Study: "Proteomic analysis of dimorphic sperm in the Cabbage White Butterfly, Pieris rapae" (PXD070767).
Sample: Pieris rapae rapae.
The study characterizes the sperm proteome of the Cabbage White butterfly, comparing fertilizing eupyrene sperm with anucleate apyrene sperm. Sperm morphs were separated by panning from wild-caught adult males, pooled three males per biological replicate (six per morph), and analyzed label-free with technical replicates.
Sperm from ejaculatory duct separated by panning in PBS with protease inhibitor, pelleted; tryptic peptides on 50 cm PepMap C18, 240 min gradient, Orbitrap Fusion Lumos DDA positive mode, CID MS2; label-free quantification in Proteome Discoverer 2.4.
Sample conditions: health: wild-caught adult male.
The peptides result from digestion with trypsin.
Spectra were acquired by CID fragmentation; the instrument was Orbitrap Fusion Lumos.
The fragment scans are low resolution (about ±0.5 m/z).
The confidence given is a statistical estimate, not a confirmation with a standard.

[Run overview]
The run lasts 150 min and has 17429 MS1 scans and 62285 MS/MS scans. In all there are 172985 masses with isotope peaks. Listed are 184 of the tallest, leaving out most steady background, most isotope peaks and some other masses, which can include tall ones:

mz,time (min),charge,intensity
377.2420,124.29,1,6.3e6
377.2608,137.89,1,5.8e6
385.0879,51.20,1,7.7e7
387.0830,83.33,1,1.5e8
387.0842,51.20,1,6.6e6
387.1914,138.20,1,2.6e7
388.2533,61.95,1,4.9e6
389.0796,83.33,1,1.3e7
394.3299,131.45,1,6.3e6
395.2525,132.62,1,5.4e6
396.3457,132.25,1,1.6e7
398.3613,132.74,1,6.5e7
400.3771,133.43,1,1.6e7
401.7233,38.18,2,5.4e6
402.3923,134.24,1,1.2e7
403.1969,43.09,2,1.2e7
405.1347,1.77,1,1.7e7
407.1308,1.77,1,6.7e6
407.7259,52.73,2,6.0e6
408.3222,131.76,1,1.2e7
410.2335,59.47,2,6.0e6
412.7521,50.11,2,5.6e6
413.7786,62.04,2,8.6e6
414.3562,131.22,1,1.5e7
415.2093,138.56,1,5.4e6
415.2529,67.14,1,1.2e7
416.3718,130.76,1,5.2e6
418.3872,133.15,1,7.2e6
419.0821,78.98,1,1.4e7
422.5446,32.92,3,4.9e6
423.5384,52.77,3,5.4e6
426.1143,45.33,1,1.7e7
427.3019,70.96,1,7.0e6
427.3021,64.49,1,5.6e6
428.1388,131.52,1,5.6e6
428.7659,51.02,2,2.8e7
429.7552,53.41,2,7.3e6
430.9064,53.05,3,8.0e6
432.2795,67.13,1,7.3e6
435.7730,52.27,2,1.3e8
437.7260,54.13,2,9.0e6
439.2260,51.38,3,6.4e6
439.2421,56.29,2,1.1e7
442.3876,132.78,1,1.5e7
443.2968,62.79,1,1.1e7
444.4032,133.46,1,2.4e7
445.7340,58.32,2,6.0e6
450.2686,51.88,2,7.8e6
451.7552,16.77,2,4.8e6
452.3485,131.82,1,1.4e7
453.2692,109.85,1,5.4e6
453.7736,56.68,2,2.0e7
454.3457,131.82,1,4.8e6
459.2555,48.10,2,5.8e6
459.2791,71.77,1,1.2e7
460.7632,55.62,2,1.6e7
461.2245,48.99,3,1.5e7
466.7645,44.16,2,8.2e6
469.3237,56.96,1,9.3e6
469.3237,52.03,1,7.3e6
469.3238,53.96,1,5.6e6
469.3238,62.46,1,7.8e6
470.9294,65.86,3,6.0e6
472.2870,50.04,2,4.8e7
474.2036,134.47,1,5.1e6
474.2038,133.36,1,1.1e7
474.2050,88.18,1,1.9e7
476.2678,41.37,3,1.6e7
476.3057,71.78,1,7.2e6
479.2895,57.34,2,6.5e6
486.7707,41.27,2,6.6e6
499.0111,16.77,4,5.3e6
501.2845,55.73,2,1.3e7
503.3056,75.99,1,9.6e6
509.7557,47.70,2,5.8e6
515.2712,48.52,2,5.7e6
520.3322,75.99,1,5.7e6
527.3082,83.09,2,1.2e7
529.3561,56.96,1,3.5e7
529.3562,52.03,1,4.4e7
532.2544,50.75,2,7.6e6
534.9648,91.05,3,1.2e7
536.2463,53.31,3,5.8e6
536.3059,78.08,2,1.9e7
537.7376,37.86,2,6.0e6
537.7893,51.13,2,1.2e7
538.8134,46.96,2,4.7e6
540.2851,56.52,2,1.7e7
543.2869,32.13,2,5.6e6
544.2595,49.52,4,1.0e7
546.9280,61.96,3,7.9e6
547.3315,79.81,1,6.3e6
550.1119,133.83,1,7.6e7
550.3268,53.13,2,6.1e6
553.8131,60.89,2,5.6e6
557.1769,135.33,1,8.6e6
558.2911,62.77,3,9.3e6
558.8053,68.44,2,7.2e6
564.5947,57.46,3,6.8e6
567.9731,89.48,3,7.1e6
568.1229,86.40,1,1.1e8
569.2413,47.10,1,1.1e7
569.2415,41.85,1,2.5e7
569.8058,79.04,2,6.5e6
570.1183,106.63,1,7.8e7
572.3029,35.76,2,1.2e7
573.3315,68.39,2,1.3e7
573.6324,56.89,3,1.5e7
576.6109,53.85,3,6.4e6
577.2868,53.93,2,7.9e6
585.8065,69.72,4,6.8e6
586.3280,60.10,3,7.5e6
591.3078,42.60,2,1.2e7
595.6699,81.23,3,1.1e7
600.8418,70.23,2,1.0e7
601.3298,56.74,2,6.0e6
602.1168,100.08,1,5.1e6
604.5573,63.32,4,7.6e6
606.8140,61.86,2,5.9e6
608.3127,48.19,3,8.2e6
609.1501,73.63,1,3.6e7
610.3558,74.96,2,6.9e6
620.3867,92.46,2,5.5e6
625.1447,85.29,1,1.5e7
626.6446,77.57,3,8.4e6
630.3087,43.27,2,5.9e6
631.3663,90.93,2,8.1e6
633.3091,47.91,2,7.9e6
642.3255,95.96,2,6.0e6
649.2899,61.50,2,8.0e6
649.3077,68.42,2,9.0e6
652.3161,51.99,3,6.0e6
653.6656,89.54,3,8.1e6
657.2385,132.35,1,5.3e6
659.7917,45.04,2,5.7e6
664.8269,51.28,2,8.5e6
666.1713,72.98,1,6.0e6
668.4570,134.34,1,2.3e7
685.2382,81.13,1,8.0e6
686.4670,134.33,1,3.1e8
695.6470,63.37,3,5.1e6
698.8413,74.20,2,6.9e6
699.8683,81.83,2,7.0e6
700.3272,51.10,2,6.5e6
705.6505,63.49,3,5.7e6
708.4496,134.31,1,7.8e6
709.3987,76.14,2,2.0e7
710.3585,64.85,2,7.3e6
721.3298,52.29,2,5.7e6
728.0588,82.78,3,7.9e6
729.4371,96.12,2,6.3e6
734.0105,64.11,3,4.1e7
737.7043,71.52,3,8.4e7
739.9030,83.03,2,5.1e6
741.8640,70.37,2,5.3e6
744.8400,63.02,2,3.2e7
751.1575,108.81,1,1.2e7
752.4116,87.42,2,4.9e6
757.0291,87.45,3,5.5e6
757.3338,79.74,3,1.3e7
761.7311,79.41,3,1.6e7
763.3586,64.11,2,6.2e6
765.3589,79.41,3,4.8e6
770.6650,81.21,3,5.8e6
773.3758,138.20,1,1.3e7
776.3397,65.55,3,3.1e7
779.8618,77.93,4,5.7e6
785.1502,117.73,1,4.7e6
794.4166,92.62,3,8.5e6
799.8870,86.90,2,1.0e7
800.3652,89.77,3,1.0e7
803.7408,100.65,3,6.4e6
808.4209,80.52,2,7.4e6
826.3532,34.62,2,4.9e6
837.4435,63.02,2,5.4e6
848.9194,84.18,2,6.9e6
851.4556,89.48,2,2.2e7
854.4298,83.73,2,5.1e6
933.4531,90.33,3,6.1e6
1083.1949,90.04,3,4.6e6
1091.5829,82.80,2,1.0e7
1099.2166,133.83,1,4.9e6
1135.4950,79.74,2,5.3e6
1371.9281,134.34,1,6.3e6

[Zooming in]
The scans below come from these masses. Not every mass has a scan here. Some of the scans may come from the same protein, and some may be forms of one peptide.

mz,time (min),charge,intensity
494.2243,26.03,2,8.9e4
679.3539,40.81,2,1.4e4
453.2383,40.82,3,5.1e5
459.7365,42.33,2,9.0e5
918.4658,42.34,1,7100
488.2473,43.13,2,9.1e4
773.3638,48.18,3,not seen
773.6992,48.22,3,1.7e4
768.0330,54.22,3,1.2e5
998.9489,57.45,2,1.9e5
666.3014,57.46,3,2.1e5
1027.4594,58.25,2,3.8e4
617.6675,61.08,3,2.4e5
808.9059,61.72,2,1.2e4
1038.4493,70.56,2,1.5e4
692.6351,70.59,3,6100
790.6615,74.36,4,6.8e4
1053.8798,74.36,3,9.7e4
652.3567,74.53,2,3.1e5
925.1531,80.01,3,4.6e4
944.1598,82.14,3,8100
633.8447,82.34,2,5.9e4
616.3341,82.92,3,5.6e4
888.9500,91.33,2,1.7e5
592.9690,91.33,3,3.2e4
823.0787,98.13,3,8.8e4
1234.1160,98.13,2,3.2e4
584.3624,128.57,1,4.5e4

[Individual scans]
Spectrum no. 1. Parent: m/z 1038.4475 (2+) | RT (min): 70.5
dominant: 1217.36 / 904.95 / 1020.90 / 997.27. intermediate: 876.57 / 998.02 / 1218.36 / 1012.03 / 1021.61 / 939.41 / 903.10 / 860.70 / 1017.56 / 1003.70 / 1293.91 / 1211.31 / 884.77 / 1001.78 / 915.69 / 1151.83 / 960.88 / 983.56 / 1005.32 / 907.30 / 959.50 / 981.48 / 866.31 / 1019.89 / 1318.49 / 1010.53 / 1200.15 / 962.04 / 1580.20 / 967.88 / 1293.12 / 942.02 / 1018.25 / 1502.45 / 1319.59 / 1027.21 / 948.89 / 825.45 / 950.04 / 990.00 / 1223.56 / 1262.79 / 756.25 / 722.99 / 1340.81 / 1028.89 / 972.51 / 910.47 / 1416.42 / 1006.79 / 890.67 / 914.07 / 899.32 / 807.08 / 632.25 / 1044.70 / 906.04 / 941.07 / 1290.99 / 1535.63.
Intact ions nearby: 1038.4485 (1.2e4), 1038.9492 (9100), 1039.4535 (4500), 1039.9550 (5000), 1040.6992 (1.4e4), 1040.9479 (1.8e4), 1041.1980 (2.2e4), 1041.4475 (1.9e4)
Putative IDs:
1. TPNNDSETPDEPFAWEAR: 90%
From: Staphylococcal nuclease domain-containing protein 1 (PIBRA_LOCUS14317, A0A9P0TUU1, Pieris brassicae)
Peaks accounted for: 632.25 (y5); 825.45 (y14²⁺); 876.57 (y7); 939.41 (y16²⁺ or b9-NH3); 1005.32 (y8); 1200.15 (b11); 1217.36 (y10); 1218.36 (y10 13C); 1318.49 (y11); 1319.59 (y11 13C)

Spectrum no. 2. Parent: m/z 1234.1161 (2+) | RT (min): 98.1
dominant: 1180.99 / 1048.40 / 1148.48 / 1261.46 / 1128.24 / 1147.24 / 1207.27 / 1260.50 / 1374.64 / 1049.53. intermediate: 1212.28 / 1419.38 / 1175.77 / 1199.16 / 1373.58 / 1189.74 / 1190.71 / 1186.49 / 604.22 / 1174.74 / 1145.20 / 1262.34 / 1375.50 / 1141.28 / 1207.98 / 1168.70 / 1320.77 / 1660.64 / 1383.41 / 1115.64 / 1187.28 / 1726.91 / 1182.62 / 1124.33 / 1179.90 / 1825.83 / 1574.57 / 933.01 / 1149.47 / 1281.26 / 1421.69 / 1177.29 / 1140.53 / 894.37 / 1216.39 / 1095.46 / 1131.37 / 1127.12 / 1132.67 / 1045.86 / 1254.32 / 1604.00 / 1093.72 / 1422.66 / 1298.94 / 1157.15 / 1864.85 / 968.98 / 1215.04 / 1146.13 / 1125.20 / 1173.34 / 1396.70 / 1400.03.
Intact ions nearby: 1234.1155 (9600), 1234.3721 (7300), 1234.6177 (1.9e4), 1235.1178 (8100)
Putative IDs:
1. AELAC[+57.0215]VYSSLILVDDDVAVTGEK: 90%
From: Large ribosomal subunit protein P1 (PIBRA_LOCUS1925, A0A9P0SYP0, Pieris brassicae)
Peaks accounted for: 604.22 (y6); 894.37 (b8); 1048.40 (y10); 1049.53 (y10 13C); 1147.24 (y11); 1207.27 (b11); 1260.50 (y12); 1373.58 (y13); 1660.64 (y16)

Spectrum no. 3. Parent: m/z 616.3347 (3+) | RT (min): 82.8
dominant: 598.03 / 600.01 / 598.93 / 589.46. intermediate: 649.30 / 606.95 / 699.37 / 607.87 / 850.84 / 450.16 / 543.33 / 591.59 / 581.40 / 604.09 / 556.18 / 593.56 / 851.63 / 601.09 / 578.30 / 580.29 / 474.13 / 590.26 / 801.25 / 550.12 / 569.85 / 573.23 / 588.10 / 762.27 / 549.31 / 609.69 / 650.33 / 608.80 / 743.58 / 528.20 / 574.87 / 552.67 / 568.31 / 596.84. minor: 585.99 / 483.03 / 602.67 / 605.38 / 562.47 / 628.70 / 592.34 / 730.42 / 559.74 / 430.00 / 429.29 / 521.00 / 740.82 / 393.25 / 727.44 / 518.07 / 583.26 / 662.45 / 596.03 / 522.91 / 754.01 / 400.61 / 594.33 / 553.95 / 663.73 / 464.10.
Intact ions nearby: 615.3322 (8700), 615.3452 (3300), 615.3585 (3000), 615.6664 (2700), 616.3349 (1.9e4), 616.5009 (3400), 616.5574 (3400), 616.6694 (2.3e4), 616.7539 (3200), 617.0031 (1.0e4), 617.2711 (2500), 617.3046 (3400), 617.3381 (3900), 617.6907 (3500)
Putative IDs:
1. TKDENVVEGLLAQGFVK: 99%
From: Staphylococcal nuclease domain-containing protein 1 (PIBRA_LOCUS14317, A0A9P0TUU1, Pieris brassicae)
Peaks accounted for: 393.25 (y3); 450.16 (y4); 474.13 (b4); 543.33 (b10²⁺); 578.30 (y5); 588.10 (b5); 600.01 (b11²⁺); 649.30 (y6); 650.33 (y6 13C); 699.37 (b13²⁺); 762.27 (y7); 850.84 (b16²⁺)

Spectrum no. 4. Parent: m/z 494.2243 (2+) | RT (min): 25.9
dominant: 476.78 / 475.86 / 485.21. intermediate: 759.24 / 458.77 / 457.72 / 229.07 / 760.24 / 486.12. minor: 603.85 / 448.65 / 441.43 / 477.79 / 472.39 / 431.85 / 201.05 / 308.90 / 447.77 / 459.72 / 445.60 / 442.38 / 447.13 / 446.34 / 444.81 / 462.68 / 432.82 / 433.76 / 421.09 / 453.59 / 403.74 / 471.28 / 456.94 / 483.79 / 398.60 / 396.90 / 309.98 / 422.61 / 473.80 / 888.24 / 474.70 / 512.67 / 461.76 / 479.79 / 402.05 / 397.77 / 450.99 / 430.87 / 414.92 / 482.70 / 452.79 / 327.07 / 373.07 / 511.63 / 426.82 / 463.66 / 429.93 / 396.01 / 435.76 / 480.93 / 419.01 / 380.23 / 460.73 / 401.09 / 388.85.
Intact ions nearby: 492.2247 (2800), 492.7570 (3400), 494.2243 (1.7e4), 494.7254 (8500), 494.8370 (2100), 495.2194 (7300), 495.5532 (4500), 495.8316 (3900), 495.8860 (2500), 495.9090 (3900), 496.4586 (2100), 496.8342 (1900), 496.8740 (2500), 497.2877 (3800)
Putative IDs: unassigned

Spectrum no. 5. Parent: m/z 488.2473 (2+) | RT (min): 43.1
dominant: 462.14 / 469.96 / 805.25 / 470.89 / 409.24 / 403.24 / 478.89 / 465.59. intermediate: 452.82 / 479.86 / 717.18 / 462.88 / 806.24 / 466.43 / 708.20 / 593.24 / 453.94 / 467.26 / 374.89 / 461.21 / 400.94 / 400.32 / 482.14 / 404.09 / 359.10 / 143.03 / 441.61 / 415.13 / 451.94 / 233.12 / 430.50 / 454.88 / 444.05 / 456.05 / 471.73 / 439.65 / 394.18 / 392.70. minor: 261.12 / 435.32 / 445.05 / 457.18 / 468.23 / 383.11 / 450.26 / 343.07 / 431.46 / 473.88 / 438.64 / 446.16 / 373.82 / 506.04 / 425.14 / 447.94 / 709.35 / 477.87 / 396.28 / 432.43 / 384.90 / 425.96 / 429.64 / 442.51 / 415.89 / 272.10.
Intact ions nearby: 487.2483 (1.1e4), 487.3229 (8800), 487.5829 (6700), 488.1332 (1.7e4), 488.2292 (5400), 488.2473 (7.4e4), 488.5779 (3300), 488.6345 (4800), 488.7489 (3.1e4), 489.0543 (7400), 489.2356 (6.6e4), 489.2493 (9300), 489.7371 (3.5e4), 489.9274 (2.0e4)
Putative IDs:
1. [+57.0215]-IPDSYAPR: 90%
From: Stabilizer of axonemal microtubules 1 (PIBRA_LOCUS6462, A0A9P0TI85, Pieris brassicae)
Peaks accounted for: 143.03 (a1); 272.10 (y2); 343.07 (y3); 383.11 (b3); 403.24 (y7²⁺); 469.96 (b4); 478.89 (precursor-H2O²⁺); 506.04 (y4); 593.24 (y5); 708.20 (y6); 709.35 (y6 13C); 805.25 (y7); 806.24 (y7 13C)

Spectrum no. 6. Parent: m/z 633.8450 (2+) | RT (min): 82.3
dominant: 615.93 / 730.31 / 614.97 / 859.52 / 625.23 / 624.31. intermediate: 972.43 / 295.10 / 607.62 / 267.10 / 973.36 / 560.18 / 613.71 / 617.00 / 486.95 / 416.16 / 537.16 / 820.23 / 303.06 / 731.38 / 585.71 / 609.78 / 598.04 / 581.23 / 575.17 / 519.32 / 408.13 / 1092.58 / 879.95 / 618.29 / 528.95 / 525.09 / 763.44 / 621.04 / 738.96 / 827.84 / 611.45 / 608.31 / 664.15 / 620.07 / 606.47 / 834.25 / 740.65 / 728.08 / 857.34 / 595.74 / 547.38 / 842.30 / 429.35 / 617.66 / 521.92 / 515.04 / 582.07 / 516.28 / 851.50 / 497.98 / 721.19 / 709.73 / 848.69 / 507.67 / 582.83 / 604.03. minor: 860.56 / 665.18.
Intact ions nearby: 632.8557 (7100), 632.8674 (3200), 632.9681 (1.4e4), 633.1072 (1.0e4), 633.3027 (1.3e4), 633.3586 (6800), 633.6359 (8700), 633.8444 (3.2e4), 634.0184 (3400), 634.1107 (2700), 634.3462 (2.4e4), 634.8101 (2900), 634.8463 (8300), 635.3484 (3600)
Putative IDs:
1. FFLESNLLQR: 99%
From: Staphylococcal nuclease domain-containing protein 1 (PIBRA_LOCUS14317, A0A9P0TUU1, Pieris brassicae)
Peaks accounted for: 267.10 (a2); 295.10 (b2); 303.06 (y2); 408.13 (b3); 416.16 (y3); 537.16 (b4); 560.18 (y9²⁺); 624.31 (b5); 721.19 (b6-NH3); 730.31 (y6); 731.38 (y6 13C); 842.30 (y7-NH3); 859.52 (y7); 860.56 (y7 13C); 972.43 (y8); 973.36 (y8 13C); 1092.58 (b9)

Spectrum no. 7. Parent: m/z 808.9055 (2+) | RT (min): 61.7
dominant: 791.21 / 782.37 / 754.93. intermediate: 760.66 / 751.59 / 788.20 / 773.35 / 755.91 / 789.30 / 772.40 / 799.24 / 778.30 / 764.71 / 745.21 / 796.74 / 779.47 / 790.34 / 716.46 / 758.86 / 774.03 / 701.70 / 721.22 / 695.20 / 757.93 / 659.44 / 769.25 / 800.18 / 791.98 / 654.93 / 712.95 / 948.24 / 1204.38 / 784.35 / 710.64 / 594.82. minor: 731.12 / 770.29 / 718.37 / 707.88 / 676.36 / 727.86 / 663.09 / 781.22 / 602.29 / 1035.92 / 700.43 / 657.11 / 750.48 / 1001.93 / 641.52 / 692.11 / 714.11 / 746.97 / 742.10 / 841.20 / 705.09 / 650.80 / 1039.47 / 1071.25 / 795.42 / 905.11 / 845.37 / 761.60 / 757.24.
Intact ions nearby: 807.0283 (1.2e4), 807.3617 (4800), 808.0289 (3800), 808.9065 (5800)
Putative IDs:
1. VSLIC[+57.0215]QANEADAVAR: 55%
From: BSD domain-containing protein (PIBRA_LOCUS4597, A0A9P0XA83, Pieris brassicae), if the peptide is right
Peaks accounted for: 602.29 (y6); 659.44 (y12²⁺); 772.40 (b7); 845.37 (y8); 1204.38 (y11)

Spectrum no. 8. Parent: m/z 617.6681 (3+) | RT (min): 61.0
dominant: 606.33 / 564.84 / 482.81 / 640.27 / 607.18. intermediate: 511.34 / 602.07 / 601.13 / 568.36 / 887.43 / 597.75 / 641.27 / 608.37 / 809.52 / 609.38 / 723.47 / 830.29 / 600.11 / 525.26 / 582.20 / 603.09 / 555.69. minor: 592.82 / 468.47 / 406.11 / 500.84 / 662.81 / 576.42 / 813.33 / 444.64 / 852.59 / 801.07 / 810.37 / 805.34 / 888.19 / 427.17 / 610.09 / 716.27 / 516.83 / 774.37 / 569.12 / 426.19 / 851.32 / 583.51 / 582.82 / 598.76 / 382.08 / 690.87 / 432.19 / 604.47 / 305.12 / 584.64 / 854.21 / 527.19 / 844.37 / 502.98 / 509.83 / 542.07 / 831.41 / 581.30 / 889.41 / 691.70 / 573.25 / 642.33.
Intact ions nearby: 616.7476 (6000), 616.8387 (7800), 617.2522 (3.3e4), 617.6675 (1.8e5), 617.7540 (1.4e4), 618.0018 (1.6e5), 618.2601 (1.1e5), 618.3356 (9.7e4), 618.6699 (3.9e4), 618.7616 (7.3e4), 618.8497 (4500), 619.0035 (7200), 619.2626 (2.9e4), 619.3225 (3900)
Putative IDs:
1. RC[+57.0215]PILPNIGNNPVTASK: 99%
From: Stabilizer of axonemal microtubules 1 (PIBRA_LOCUS6462, A0A9P0TI85, Pieris brassicae)
Peaks accounted for: 305.12 (y3); 406.11 (y4); 444.64 (y9²⁺); 482.81 (b8²⁺); 500.84 (y10²⁺); 511.34 (b9²⁺); 527.19 (b4); 568.36 (b10²⁺); 602.07 (y6); 603.09 (y6 13C); 606.33 (y12²⁺); 640.27 (b5); 641.27 (b5 13C); 662.81 (y13²⁺); 716.27 (y7); 723.47 (b13²⁺); 809.52 (b15²⁺); 813.33 (y8-NH3); 830.29 (y8); 831.41 (y8 13C); 851.32 (b7); 887.43 (y9)

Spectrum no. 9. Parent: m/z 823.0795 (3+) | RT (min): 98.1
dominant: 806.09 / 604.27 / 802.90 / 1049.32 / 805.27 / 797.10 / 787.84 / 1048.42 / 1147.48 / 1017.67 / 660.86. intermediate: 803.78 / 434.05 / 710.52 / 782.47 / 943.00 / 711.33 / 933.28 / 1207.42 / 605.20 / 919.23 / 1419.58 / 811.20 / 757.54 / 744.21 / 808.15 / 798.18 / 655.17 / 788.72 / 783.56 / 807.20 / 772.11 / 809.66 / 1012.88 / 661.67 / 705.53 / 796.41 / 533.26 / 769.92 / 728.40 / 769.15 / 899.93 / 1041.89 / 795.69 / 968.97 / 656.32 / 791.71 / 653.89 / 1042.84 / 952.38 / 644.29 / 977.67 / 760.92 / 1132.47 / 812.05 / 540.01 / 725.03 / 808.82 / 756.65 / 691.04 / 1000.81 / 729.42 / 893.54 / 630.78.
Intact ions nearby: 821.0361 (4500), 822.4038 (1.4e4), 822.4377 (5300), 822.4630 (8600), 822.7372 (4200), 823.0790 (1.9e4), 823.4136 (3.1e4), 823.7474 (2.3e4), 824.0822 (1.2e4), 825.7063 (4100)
Same neutral mass as scan 2, at another charge and at about the same time. The peaks in common include that scan's b11, y10 and y11.
Putative IDs:
1. AELAC[+57.0215]VYSSLILVDDDVAVTGEK: 99%
From: Large ribosomal subunit protein P1 (PIBRA_LOCUS1925, A0A9P0SYP0, Pieris brassicae)
Peaks accounted for: 434.05 (y4); 533.26 (y5); 604.27 (y6 or b11²⁺); 630.78 (y12²⁺); 644.29 (b6); 660.86 (b12²⁺); 710.52 (b13²⁺); 744.21 (y14²⁺); 787.84 (y15²⁺); 933.28 (y9); 1017.67 (b19²⁺); 1041.89 (y19²⁺); 1048.42 (y10); 1147.48 (y11); 1207.42 (b11); 1419.58 (b13)

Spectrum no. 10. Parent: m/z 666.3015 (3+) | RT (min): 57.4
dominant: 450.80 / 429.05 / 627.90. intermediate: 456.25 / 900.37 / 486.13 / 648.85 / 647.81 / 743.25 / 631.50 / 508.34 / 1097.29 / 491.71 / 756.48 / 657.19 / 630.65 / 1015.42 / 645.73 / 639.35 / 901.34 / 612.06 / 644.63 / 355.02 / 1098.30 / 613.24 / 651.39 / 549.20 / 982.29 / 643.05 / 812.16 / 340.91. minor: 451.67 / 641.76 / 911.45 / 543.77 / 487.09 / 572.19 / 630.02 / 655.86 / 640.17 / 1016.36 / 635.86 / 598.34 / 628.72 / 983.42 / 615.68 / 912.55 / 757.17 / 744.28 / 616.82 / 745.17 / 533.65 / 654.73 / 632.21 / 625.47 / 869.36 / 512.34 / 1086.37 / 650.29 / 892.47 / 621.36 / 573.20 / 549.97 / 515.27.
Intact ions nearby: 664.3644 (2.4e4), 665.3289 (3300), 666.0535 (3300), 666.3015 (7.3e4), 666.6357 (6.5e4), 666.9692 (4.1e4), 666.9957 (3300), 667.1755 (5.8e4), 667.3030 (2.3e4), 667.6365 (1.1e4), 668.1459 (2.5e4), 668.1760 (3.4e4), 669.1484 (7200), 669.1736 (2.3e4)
Putative IDs:
1. PEC[+57.0215]VPC[+57.0215]PAADPC[+57.0215]APSAGIK: 90%
From: Stabilizer of axonemal microtubules 1 (PIBRA_LOCUS6462, A0A9P0TI85, Pieris brassicae)
Peaks accounted for: 450.80 (y9²⁺); 456.25 (b8²⁺); 486.13 (b4); 487.09 (b4 13C); 491.71 (b9²⁺); 508.34 (y10²⁺); 543.77 (y11²⁺); 549.20 (b10²⁺); 572.19 (y6); 627.90 (y13²⁺); 743.25 (b6); 744.28 (b6 13C); 756.48 (y15²⁺); 869.36 (b17²⁺); 900.37 (y9); 901.34 (y9 13C); 911.45 (b8); 912.55 (b8 13C); 982.29 (b9); 983.42 (b9 13C); 1015.42 (y10); 1016.36 (y10 13C); 1086.37 (y11); 1097.29 (b10); 1098.30 (b10 13C)

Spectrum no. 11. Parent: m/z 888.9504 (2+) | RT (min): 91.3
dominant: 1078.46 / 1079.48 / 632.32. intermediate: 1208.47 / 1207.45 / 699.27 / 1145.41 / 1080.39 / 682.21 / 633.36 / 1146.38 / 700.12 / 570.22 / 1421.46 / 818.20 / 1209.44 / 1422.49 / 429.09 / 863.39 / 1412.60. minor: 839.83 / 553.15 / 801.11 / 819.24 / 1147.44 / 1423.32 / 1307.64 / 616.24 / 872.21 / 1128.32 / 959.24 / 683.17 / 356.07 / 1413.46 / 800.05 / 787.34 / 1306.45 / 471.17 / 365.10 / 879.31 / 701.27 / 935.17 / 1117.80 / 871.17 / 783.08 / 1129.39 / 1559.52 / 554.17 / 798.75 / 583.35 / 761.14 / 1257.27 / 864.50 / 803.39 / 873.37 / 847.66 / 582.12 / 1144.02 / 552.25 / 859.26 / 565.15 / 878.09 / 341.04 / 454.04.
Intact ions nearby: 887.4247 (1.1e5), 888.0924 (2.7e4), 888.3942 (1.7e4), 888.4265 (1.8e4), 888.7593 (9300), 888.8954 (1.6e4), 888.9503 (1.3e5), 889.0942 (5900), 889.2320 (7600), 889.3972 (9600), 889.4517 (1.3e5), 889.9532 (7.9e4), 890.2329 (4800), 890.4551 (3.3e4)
Putative IDs:
1. AANVDVEPYWPGLFAK: 99%
From: Large ribosomal subunit protein P1 (PIBRA_LOCUS1925, A0A9P0SYP0, Pieris brassicae)
Peaks accounted for: 356.07 (b4); 365.10 (y3); 454.04 (b5-NH3); 471.17 (b5); 552.25 (b6-H2O); 553.15 (b6-NH3); 554.17 (b6-NH3 13C); 570.22 (b6); 632.32 (y6); 633.36 (y6 13C); 682.21 (b7-NH3); 683.17 (b7-NH3 13C); 699.27 (b7); 700.12 (b7 13C); 818.20 (y7 or y14²⁺); 959.24 (b9); 1078.46 (y9); 1079.48 (y9 13C); 1128.32 (b10-NH3); 1129.39 (b10-NH3 13C); 1145.41 (b10); 1146.38 (b10 13C); 1207.45 (y10); 1306.45 (y11); 1412.60 (b13); 1413.46 (b13 13C); 1421.46 (y12); 1422.49 (y12 13C); 1559.52 (b14)

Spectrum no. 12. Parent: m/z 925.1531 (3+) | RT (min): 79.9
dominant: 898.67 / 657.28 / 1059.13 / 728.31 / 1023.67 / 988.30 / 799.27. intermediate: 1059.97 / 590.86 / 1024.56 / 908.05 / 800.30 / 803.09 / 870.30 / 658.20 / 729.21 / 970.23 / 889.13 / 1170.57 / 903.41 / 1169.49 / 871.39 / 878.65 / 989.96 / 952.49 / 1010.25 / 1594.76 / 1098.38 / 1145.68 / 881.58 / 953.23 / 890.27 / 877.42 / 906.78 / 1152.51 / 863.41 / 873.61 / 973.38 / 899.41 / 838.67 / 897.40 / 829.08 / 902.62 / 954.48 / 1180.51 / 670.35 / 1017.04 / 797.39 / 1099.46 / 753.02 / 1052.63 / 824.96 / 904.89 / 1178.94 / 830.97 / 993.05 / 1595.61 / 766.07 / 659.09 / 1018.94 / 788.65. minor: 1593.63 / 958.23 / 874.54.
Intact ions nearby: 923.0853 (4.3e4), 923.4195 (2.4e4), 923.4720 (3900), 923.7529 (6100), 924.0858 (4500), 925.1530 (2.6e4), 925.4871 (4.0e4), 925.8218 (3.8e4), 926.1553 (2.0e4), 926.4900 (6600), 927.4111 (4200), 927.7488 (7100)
Putative IDs:
1. DLITNIGSGVGAAPAAGGAPAAAAAAPAAEAAK: 90%
From: Large ribosomal subunit protein P1 (PIBRA_LOCUS1925, A0A9P0SYP0, Pieris brassicae)
Peaks accounted for: 590.86 (y14²⁺); 657.28 (y7); 658.20 (y7 13C); 670.35 (b6); 728.31 (y8); 729.21 (y8 13C); 753.02 (b18-H2O²⁺); 797.39 (b19²⁺ or b8-NH3); 799.27 (y9); 800.30 (y9 13C); 803.09 (y20²⁺); 838.67 (y21²⁺); 870.30 (y10); 881.58 (b21²⁺); 902.62 (y23²⁺); 908.05 (b22-H2O²⁺); 988.30 (b24²⁺); 1023.67 (b25²⁺); 1052.63 (y27²⁺); 1059.13 (b26²⁺); 1098.38 (b12); 1099.46 (b12 13C); 1152.51 (b13-NH3); 1169.49 (b13); 1180.51 (y14); 1593.63 (b19)

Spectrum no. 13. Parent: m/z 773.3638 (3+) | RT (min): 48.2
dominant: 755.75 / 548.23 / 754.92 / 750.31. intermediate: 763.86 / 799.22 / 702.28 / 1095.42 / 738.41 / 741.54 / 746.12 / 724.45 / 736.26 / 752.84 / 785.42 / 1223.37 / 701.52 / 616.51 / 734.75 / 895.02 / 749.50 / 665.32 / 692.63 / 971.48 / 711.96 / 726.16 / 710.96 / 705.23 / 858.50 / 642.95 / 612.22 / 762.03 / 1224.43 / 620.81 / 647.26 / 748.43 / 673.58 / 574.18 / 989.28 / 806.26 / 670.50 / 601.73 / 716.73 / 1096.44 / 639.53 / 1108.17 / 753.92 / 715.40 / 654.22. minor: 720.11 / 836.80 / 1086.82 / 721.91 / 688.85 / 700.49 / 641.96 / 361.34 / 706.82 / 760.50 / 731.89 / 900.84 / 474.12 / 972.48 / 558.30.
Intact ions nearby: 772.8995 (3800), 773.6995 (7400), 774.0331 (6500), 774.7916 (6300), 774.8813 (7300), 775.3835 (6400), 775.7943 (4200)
Putative IDs:
1. KPTPNLVPSC[+57.0215]EPM[+15.9949]ESC[+57.0215]TVQK: 90%
From: Stabilizer of axonemal microtubules 1 (PIBRA_LOCUS6462, A0A9P0TI85, Pieris brassicae)
Peaks accounted for: 548.23 (b10²⁺ or y9²⁺); 612.22 (b11²⁺); 692.63 (y11²⁺); 705.23 (y6-NH3); 736.26 (y12²⁺); 750.31 (b7); 799.22 (b14²⁺); 1095.42 (y9); 1096.44 (y9 13C); 1223.37 (b11)

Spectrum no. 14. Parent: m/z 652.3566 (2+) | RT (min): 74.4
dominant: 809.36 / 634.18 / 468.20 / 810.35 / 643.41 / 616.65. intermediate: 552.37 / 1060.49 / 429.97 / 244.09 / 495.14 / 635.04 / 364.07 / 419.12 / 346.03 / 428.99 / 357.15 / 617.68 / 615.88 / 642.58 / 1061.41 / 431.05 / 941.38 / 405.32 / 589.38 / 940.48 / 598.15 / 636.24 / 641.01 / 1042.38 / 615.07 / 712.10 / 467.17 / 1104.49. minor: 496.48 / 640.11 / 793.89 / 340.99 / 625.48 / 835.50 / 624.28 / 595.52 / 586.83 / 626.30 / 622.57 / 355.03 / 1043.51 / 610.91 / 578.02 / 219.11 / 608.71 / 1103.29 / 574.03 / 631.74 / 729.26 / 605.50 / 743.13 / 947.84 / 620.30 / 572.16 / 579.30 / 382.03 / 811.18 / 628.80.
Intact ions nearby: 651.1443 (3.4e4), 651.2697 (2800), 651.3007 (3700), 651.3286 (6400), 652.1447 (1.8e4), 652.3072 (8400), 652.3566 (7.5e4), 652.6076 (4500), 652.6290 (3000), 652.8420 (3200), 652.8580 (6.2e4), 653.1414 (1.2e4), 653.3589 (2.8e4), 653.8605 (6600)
Putative IDs:
1. LSYMPNQLLPK: 99%
From: Stabilizer of axonemal microtubules 1 (PIBRA_LOCUS6462, A0A9P0TI85, Pieris brassicae)
Peaks accounted for: 244.09 (y2); 346.03 (b3-H2O); 357.15 (y3); 364.07 (b3); 405.32 (y7²⁺); 467.17 (a4); 495.14 (b4); 552.37 (y9²⁺); 586.83 (y10-H2O²⁺); 643.41 (precursor-H2O²⁺); 809.36 (y7); 810.35 (y7 13C); 940.48 (y8); 1042.38 (b9-H2O); 1060.49 (b9); 1061.41 (b9 13C)

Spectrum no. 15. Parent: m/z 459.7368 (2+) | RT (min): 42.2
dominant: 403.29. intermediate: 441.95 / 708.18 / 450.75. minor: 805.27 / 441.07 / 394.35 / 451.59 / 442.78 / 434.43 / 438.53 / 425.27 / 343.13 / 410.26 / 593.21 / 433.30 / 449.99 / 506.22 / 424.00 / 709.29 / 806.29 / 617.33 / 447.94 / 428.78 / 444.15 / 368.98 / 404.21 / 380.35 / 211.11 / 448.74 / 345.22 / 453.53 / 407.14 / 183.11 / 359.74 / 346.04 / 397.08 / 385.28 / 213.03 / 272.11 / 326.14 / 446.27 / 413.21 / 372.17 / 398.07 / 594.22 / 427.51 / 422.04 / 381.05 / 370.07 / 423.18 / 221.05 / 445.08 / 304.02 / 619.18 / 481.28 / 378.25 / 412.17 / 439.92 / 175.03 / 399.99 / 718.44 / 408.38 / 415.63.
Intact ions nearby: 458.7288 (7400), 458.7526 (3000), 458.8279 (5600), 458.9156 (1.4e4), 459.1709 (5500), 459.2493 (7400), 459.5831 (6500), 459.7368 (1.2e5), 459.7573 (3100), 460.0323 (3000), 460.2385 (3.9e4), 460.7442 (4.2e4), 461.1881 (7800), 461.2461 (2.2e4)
Compared with scan 5, this peptide measures about 57.02 Da lighter. The peaks in common include scan 5's y3, y4, y5, y6, y7 and y7²⁺.
Putative IDs:
1. IPDSYAPR: 99%
From: Stabilizer of axonemal microtubules 1 (PIBRA_LOCUS6462, A0A9P0TI85, Pieris brassicae)
Peaks accounted for: 183.11 (a2); 211.11 (b2); 343.13 (y3); 403.29 (y7²⁺); 450.75 (precursor-H2O²⁺); 506.22 (y4); 593.21 (y5); 594.22 (y5 13C); 708.18 (y6); 709.29 (y6 13C); 805.27 (y7); 806.29 (y7 13C)

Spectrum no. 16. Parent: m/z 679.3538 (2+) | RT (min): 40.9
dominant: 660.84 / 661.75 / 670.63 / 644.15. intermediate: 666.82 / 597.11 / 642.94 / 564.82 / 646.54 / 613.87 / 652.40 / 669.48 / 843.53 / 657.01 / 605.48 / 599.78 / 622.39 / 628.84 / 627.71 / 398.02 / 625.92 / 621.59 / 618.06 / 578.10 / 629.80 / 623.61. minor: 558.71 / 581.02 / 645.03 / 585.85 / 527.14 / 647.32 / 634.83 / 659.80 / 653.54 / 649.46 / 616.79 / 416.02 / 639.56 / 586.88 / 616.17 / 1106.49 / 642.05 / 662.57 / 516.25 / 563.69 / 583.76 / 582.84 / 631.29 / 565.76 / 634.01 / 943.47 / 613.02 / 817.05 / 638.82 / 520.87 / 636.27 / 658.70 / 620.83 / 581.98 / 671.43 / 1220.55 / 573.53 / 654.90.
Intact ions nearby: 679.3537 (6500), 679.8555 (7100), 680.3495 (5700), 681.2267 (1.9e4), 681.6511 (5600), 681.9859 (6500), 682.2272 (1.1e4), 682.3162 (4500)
Putative IDs:
1. HDYVAKPC[+57.0215]VLR: 95%
From: Stabilizer of axonemal microtubules 1 (PIBRA_LOCUS6462, A0A9P0TI85, Pieris brassicae)
Peaks accounted for: 398.02 (b3-H2O); 416.02 (b3); 644.15 (y5); 645.03 (y5 13C); 670.63 (precursor-H2O²⁺); 843.53 (y7); 943.47 (a8); 1220.55 (y10)

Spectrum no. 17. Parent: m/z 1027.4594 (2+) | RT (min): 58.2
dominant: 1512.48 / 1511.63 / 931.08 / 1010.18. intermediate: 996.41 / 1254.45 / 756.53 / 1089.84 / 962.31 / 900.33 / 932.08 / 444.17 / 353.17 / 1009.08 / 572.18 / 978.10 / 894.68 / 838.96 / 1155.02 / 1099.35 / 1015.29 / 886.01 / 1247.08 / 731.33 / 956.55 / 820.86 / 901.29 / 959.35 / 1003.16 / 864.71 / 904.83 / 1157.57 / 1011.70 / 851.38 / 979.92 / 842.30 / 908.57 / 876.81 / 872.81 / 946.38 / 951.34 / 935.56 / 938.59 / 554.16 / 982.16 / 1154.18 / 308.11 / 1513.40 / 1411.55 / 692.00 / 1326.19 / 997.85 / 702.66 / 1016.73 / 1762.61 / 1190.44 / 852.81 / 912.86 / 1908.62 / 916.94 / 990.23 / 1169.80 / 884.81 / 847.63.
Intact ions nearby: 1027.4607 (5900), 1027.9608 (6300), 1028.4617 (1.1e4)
Relative to scan 10, the neutral mass is about 57.02 Da heavier. Shared peaks include that scan's y6, y9, y10 and y15²⁺.
Putative IDs:
1. [+57.0215]-PEC[+57.0215]VPC[+57.0215]PAADPC[+57.0215]APSAGIK: 75%
From: Stabilizer of axonemal microtubules 1 (PIBRA_LOCUS6462, A0A9P0TI85, Pieris brassicae), if the peptide is right
Peaks accounted for: 444.17 (b3); 554.16 (y6-H2O); 572.18 (y6); 756.53 (y15²⁺); 876.81 (y17-H2O²⁺); 886.01 (y17²⁺); 900.33 (y9); 901.29 (y9 13C); 1015.29 (y10); 1157.57 (y12); 1254.45 (y13); 1411.55 (b12); 1511.63 (y15)

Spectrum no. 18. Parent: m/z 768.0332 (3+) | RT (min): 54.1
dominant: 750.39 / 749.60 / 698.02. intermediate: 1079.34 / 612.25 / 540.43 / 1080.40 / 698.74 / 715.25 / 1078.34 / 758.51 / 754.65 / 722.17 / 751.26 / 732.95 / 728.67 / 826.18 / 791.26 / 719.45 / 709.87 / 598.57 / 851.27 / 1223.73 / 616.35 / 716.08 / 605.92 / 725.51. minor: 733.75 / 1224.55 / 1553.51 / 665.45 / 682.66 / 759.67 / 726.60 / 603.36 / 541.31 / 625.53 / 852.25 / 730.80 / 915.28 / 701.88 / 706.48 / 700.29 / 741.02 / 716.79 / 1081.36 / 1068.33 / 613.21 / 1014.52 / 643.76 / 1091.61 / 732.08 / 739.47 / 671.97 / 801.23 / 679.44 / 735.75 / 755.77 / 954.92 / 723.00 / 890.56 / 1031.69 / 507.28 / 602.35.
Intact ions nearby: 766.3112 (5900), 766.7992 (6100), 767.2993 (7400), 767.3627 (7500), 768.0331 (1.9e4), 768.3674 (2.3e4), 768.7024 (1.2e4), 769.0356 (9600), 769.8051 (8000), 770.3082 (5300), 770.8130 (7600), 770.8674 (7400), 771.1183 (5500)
Relative to scan 13, the neutral mass is about 15.99 Da lighter. The peaks in common include scan 13's b7 and b11²⁺. Shifted by that mass, divided by the ion's charge: scan 13's b14²⁺ to 791.26, y9 to 1079.34, y12²⁺ to 728.67.
Putative IDs:
1. KPTPNLVPSC[+57.0215]EPMESC[+57.0215]TVQK: 90%
From: Stabilizer of axonemal microtubules 1 (PIBRA_LOCUS6462, A0A9P0TI85, Pieris brassicae)
Peaks accounted for: 540.43 (y9²⁺); 603.36 (b11-H2O²⁺); 612.25 (b11²⁺); 722.17 (y6); 723.00 (y6 13C); 728.67 (y12²⁺); 750.39 (b7); 751.26 (b7 13C); 791.26 (b14²⁺); 826.18 (y14²⁺); 851.27 (y7); 852.25 (y7 13C); 1014.52 (b18²⁺); 1078.34 (b19²⁺ or y19-H2O²⁺); 1079.34 (y9); 1080.40 (y9 13C)

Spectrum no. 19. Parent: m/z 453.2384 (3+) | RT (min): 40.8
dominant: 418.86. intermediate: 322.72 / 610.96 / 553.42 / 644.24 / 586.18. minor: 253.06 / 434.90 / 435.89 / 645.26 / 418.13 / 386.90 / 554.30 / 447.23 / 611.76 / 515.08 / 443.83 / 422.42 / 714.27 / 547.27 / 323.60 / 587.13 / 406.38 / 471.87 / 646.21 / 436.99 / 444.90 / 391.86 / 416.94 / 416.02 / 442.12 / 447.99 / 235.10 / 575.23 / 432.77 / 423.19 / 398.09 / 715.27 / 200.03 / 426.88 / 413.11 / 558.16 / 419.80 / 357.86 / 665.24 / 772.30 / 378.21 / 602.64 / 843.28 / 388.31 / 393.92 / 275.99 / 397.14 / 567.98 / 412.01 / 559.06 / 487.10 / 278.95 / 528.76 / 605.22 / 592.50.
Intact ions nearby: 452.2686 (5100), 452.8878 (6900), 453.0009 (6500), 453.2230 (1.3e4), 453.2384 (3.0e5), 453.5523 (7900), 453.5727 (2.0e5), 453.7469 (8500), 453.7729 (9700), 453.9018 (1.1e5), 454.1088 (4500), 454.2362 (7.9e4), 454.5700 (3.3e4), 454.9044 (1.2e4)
Putative IDs:
1. HDYVAKPC[+57.0215]VLR: 99%
From: Stabilizer of axonemal microtubules 1 (PIBRA_LOCUS6462, A0A9P0TI85, Pieris brassicae)
Peaks accounted for: 253.06 (b2); 322.72 (y5²⁺); 386.90 (y6²⁺); 406.38 (b7²⁺); 416.02 (b3); 422.42 (y7²⁺); 471.87 (y8²⁺); 515.08 (b4); 547.27 (y4); 553.42 (y9²⁺); 586.18 (b5); 587.13 (b5 13C); 610.96 (y10²⁺); 644.24 (y5); 645.26 (y5 13C); 714.27 (b6); 715.27 (b6 13C)

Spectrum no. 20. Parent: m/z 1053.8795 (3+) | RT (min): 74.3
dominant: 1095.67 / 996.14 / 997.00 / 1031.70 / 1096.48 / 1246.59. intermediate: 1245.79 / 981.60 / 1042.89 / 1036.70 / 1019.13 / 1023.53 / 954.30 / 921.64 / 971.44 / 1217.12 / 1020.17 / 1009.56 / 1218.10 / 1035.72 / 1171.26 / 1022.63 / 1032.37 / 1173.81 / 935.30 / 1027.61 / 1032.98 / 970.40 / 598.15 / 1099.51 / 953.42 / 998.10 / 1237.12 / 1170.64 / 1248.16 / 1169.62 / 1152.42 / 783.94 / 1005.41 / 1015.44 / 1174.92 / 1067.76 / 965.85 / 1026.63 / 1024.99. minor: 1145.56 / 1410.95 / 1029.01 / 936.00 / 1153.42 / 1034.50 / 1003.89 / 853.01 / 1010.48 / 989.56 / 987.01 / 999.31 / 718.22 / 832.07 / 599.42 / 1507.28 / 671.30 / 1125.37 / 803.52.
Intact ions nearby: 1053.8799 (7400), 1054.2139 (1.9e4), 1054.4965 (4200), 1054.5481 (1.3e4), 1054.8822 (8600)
Relative to scan 12, the neutral mass is about 386.18 Da heavier. Recurring here: scan 12's b13 and b25²⁺. Moved by the same mass, divided by the ion's charge: scan 12's y14²⁺ to 783.94 (y17²⁺ here), y20²⁺ to 996.14 (y23²⁺ here), y21²⁺ to 1031.70 (y24²⁺ here), y23²⁺ to 1095.67 (y26²⁺ here), y27²⁺ to 1245.79 (y30²⁺ here).
Putative IDs:
1. DLITNIGSGVGAAPAAGGAPAAAAAAPAAEAAKEEK: 90%
From: Large ribosomal subunit protein P1 (PIBRA_LOCUS1925, A0A9P0SYP0, Pieris brassicae)
Peaks accounted for: 783.94 (y17²⁺); 953.42 (b10-NH3); 970.40 (b10); 996.14 (y23²⁺); 1023.53 (b25²⁺); 1027.61 (b11); 1031.70 (y24²⁺); 1095.67 (y26²⁺); 1145.56 (y27²⁺); 1169.62 (b13); 1173.81 (y28²⁺); 1217.12 (y29²⁺); 1245.79 (y30²⁺); 1507.28 (b35²⁺)

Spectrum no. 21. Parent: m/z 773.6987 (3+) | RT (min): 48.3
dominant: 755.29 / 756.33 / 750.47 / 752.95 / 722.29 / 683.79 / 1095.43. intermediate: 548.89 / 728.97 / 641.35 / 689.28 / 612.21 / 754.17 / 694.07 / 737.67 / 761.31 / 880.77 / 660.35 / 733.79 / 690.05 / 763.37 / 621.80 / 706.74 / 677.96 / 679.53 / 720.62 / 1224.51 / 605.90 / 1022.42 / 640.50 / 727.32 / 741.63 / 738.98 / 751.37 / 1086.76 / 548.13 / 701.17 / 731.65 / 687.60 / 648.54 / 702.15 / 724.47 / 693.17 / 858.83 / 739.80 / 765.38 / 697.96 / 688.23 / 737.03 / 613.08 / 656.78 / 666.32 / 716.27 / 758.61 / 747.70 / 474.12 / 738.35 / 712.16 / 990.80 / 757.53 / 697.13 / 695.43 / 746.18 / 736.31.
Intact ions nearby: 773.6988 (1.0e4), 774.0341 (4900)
Putative IDs:
1. KPTPNLVPSC[+57.0215]EPM[+15.9949]ESC[+57.0215]TVQK isolated at M+1: 90%
From: Stabilizer of axonemal microtubules 1 (PIBRA_LOCUS6462, A0A9P0TI85, Pieris brassicae)
Peaks accounted for: 548.13 (b10²⁺ or y9²⁺); 612.21 (b11²⁺); 722.29 (y6); 736.31 (y12²⁺); 750.47 (b7); 751.37 (b7 13C); 1022.42 (b18²⁺); 1095.43 (y9); 1224.51 (y10)

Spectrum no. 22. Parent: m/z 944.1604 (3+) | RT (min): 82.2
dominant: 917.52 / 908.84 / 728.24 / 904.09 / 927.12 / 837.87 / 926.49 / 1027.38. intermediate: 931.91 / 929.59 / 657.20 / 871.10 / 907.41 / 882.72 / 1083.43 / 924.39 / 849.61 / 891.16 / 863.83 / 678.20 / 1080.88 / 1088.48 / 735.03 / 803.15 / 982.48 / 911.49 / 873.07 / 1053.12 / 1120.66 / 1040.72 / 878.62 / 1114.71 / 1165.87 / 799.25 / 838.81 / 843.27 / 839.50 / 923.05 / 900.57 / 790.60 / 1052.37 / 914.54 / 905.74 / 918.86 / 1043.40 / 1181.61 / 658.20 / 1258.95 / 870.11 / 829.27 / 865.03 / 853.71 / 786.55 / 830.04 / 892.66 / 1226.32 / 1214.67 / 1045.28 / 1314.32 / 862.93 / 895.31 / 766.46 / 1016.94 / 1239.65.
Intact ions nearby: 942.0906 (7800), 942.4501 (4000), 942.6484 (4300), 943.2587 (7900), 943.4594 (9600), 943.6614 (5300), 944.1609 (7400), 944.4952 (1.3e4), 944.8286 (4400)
Putative IDs:
1. [+57.0215]-DLITNIGSGVGAAPAAGGAPAAAAAAPAAEAAK: 40%
From: Large ribosomal subunit protein P1 (PIBRA_LOCUS1925, A0A9P0SYP0, Pieris brassicae), if the peptide is right
Peaks accounted for: 657.20 (y7); 658.20 (y7 13C); 728.24 (y8); 799.25 (y9); 1027.38 (b10); 1052.37 (y27²⁺ or b25²⁺); 1083.43 (y13)

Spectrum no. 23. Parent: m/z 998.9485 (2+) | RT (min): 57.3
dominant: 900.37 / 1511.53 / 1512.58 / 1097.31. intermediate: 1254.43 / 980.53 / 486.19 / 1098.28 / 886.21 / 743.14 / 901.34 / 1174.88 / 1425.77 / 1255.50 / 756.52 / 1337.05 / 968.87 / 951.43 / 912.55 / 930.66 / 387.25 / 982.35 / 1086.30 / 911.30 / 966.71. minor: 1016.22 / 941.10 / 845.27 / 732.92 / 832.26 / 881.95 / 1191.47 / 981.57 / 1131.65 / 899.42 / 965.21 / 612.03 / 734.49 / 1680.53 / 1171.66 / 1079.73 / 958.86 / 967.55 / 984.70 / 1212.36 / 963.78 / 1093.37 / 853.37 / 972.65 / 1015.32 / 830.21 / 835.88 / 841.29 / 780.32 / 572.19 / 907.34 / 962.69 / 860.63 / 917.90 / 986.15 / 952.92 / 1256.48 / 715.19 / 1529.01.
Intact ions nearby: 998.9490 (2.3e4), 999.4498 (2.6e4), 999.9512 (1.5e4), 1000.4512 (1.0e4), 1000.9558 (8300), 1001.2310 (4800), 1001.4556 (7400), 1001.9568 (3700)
Same neutral mass as scan 10, at another charge and at about the same time. Recurring here: that scan's b8, b9, b10, y6, y9, y10, y11 and y15²⁺.
Putative IDs:
1. PEC[+57.0215]VPC[+57.0215]PAADPC[+57.0215]APSAGIK: 99%
From: Stabilizer of axonemal microtubules 1 (PIBRA_LOCUS6462, A0A9P0TI85, Pieris brassicae)
Peaks accounted for: 387.25 (b3); 486.19 (b4); 572.19 (y6); 715.19 (a6); 743.14 (b6); 756.52 (y15²⁺); 886.21 (y17²⁺); 900.37 (y9); 901.34 (y9 13C); 911.30 (b8); 982.35 (b9); 1015.32 (y10); 1086.30 (y11); 1097.31 (b10); 1098.28 (b10 13C); 1254.43 (y13); 1255.50 (y13 13C); 1511.53 (y15); 1512.58 (y15 13C); 1680.53 (b16)

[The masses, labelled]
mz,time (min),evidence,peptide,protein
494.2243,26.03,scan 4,unknown,-
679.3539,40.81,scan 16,HDYVAKPC[+57.0215]VLR,Stabilizer of axonemal microtubules 1 (A0A9P0TI85)
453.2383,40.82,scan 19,HDYVAKPC[+57.0215]VLR,Stabilizer of axonemal microtubules 1 (A0A9P0TI85)
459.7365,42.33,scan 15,IPDSYAPR,Stabilizer of axonemal microtubules 1 (A0A9P0TI85)
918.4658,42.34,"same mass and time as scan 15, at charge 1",IPDSYAPR,Stabilizer of axonemal microtubules 1 (A0A9P0TI85)
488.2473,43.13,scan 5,[+57.0215]-IPDSYAPR,Stabilizer of axonemal microtubules 1 (A0A9P0TI85)
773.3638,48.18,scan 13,KPTPNLVPSC[+57.0215]EPM[+15.9949]ESC[+57.0215]TVQK,Stabilizer of axonemal microtubules 1 (A0A9P0TI85)
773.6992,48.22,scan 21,KPTPNLVPSC[+57.0215]EPM[+15.9949]ESC[+57.0215]TVQK isolated at M+1,Stabilizer of axonemal microtubules 1 (A0A9P0TI85)
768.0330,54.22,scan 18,KPTPNLVPSC[+57.0215]EPMESC[+57.0215]TVQK,Stabilizer of axonemal microtubules 1 (A0A9P0TI85)
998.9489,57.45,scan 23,PEC[+57.0215]VPC[+57.0215]PAADPC[+57.0215]APSAGIK,Stabilizer of axonemal microtubules 1 (A0A9P0TI85)
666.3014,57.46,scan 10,PEC[+57.0215]VPC[+57.0215]PAADPC[+57.0215]APSAGIK,Stabilizer of axonemal microtubules 1 (A0A9P0TI85)
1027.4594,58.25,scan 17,[+57.0215]-PEC[+57.0215]VPC[+57.0215]PAADPC[+57.0215]APSAGIK (uncertain),"Stabilizer of axonemal microtubules 1 (A0A9P0TI85), if the peptide is right"
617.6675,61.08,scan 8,RC[+57.0215]PILPNIGNNPVTASK,Stabilizer of axonemal microtubules 1 (A0A9P0TI85)
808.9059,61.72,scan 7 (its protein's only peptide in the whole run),VSLIC[+57.0215]QANEADAVAR (uncertain),"BSD domain-containing protein (A0A9P0XA83), if the peptide is right (rests on one peptide)"
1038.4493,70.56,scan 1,TPNNDSETPDEPFAWEAR,Staphylococcal nuclease domain-containing protein 1 (A0A9P0TUU1)
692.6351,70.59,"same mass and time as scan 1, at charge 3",TPNNDSETPDEPFAWEAR,Staphylococcal nuclease domain-containing protein 1 (A0A9P0TUU1)
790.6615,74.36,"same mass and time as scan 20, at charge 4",DLITNIGSGVGAAPAAGGAPAAAAAAPAAEAAKEEK,Large ribosomal subunit protein P1 (A0A9P0SYP0)
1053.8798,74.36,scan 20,DLITNIGSGVGAAPAAGGAPAAAAAAPAAEAAKEEK,Large ribosomal subunit protein P1 (A0A9P0SYP0)
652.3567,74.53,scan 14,LSYMPNQLLPK,Stabilizer of axonemal microtubules 1 (A0A9P0TI85)
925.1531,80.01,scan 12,DLITNIGSGVGAAPAAGGAPAAAAAAPAAEAAK,Large ribosomal subunit protein P1 (A0A9P0SYP0)
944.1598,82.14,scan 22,[+57.0215]-DLITNIGSGVGAAPAAGGAPAAAAAAPAAEAAK (only a guess),"Large ribosomal subunit protein P1 (A0A9P0SYP0), if the peptide is right"
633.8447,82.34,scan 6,FFLESNLLQR,Staphylococcal nuclease domain-containing protein 1 (A0A9P0TUU1)
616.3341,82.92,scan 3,TKDENVVEGLLAQGFVK,Staphylococcal nuclease domain-containing protein 1 (A0A9P0TUU1)
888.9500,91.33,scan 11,AANVDVEPYWPGLFAK,Large ribosomal subunit protein P1 (A0A9P0SYP0)
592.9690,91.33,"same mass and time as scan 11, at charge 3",AANVDVEPYWPGLFAK,Large ribosomal subunit protein P1 (A0A9P0SYP0)
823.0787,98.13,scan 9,AELAC[+57.0215]VYSSLILVDDDVAVTGEK,Large ribosomal subunit protein P1 (A0A9P0SYP0)
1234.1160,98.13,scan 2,AELAC[+57.0215]VYSSLILVDDDVAVTGEK,Large ribosomal subunit protein P1 (A0A9P0SYP0)
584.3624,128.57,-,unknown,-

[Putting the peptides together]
- Scans 1, 3 and 6: 3 peptides of Staphylococcal nuclease domain-containing protein 1 (PIBRA_LOCUS14317, A0A9P0TUU1, Pieris brassicae). These scans cover residues 53-70, 107-123 and 233-242 of its 892 residues.
- Scans 2, 9, 11, 12 and 20: 4 peptides of Large ribosomal subunit protein P1 (PIBRA_LOCUS1925, A0A9P0SYP0, Pieris brassicae). These scans cover residues 5-27, 34-49 and 58-93 of its 112 residues. Scan 22 may belong here too.
- Scans 5, 8, 10, 13, 14, 15, 16, 18, 19, 21 and 23: 6 peptides of Stabilizer of axonemal microtubules 1 (PIBRA_LOCUS6462, A0A9P0TI85, Pieris brassicae). These scans cover residues 2-20, 59-66, 101-120, 155-165, 224-234 and 271-287 of its 493 residues. Scan 17 may belong here too.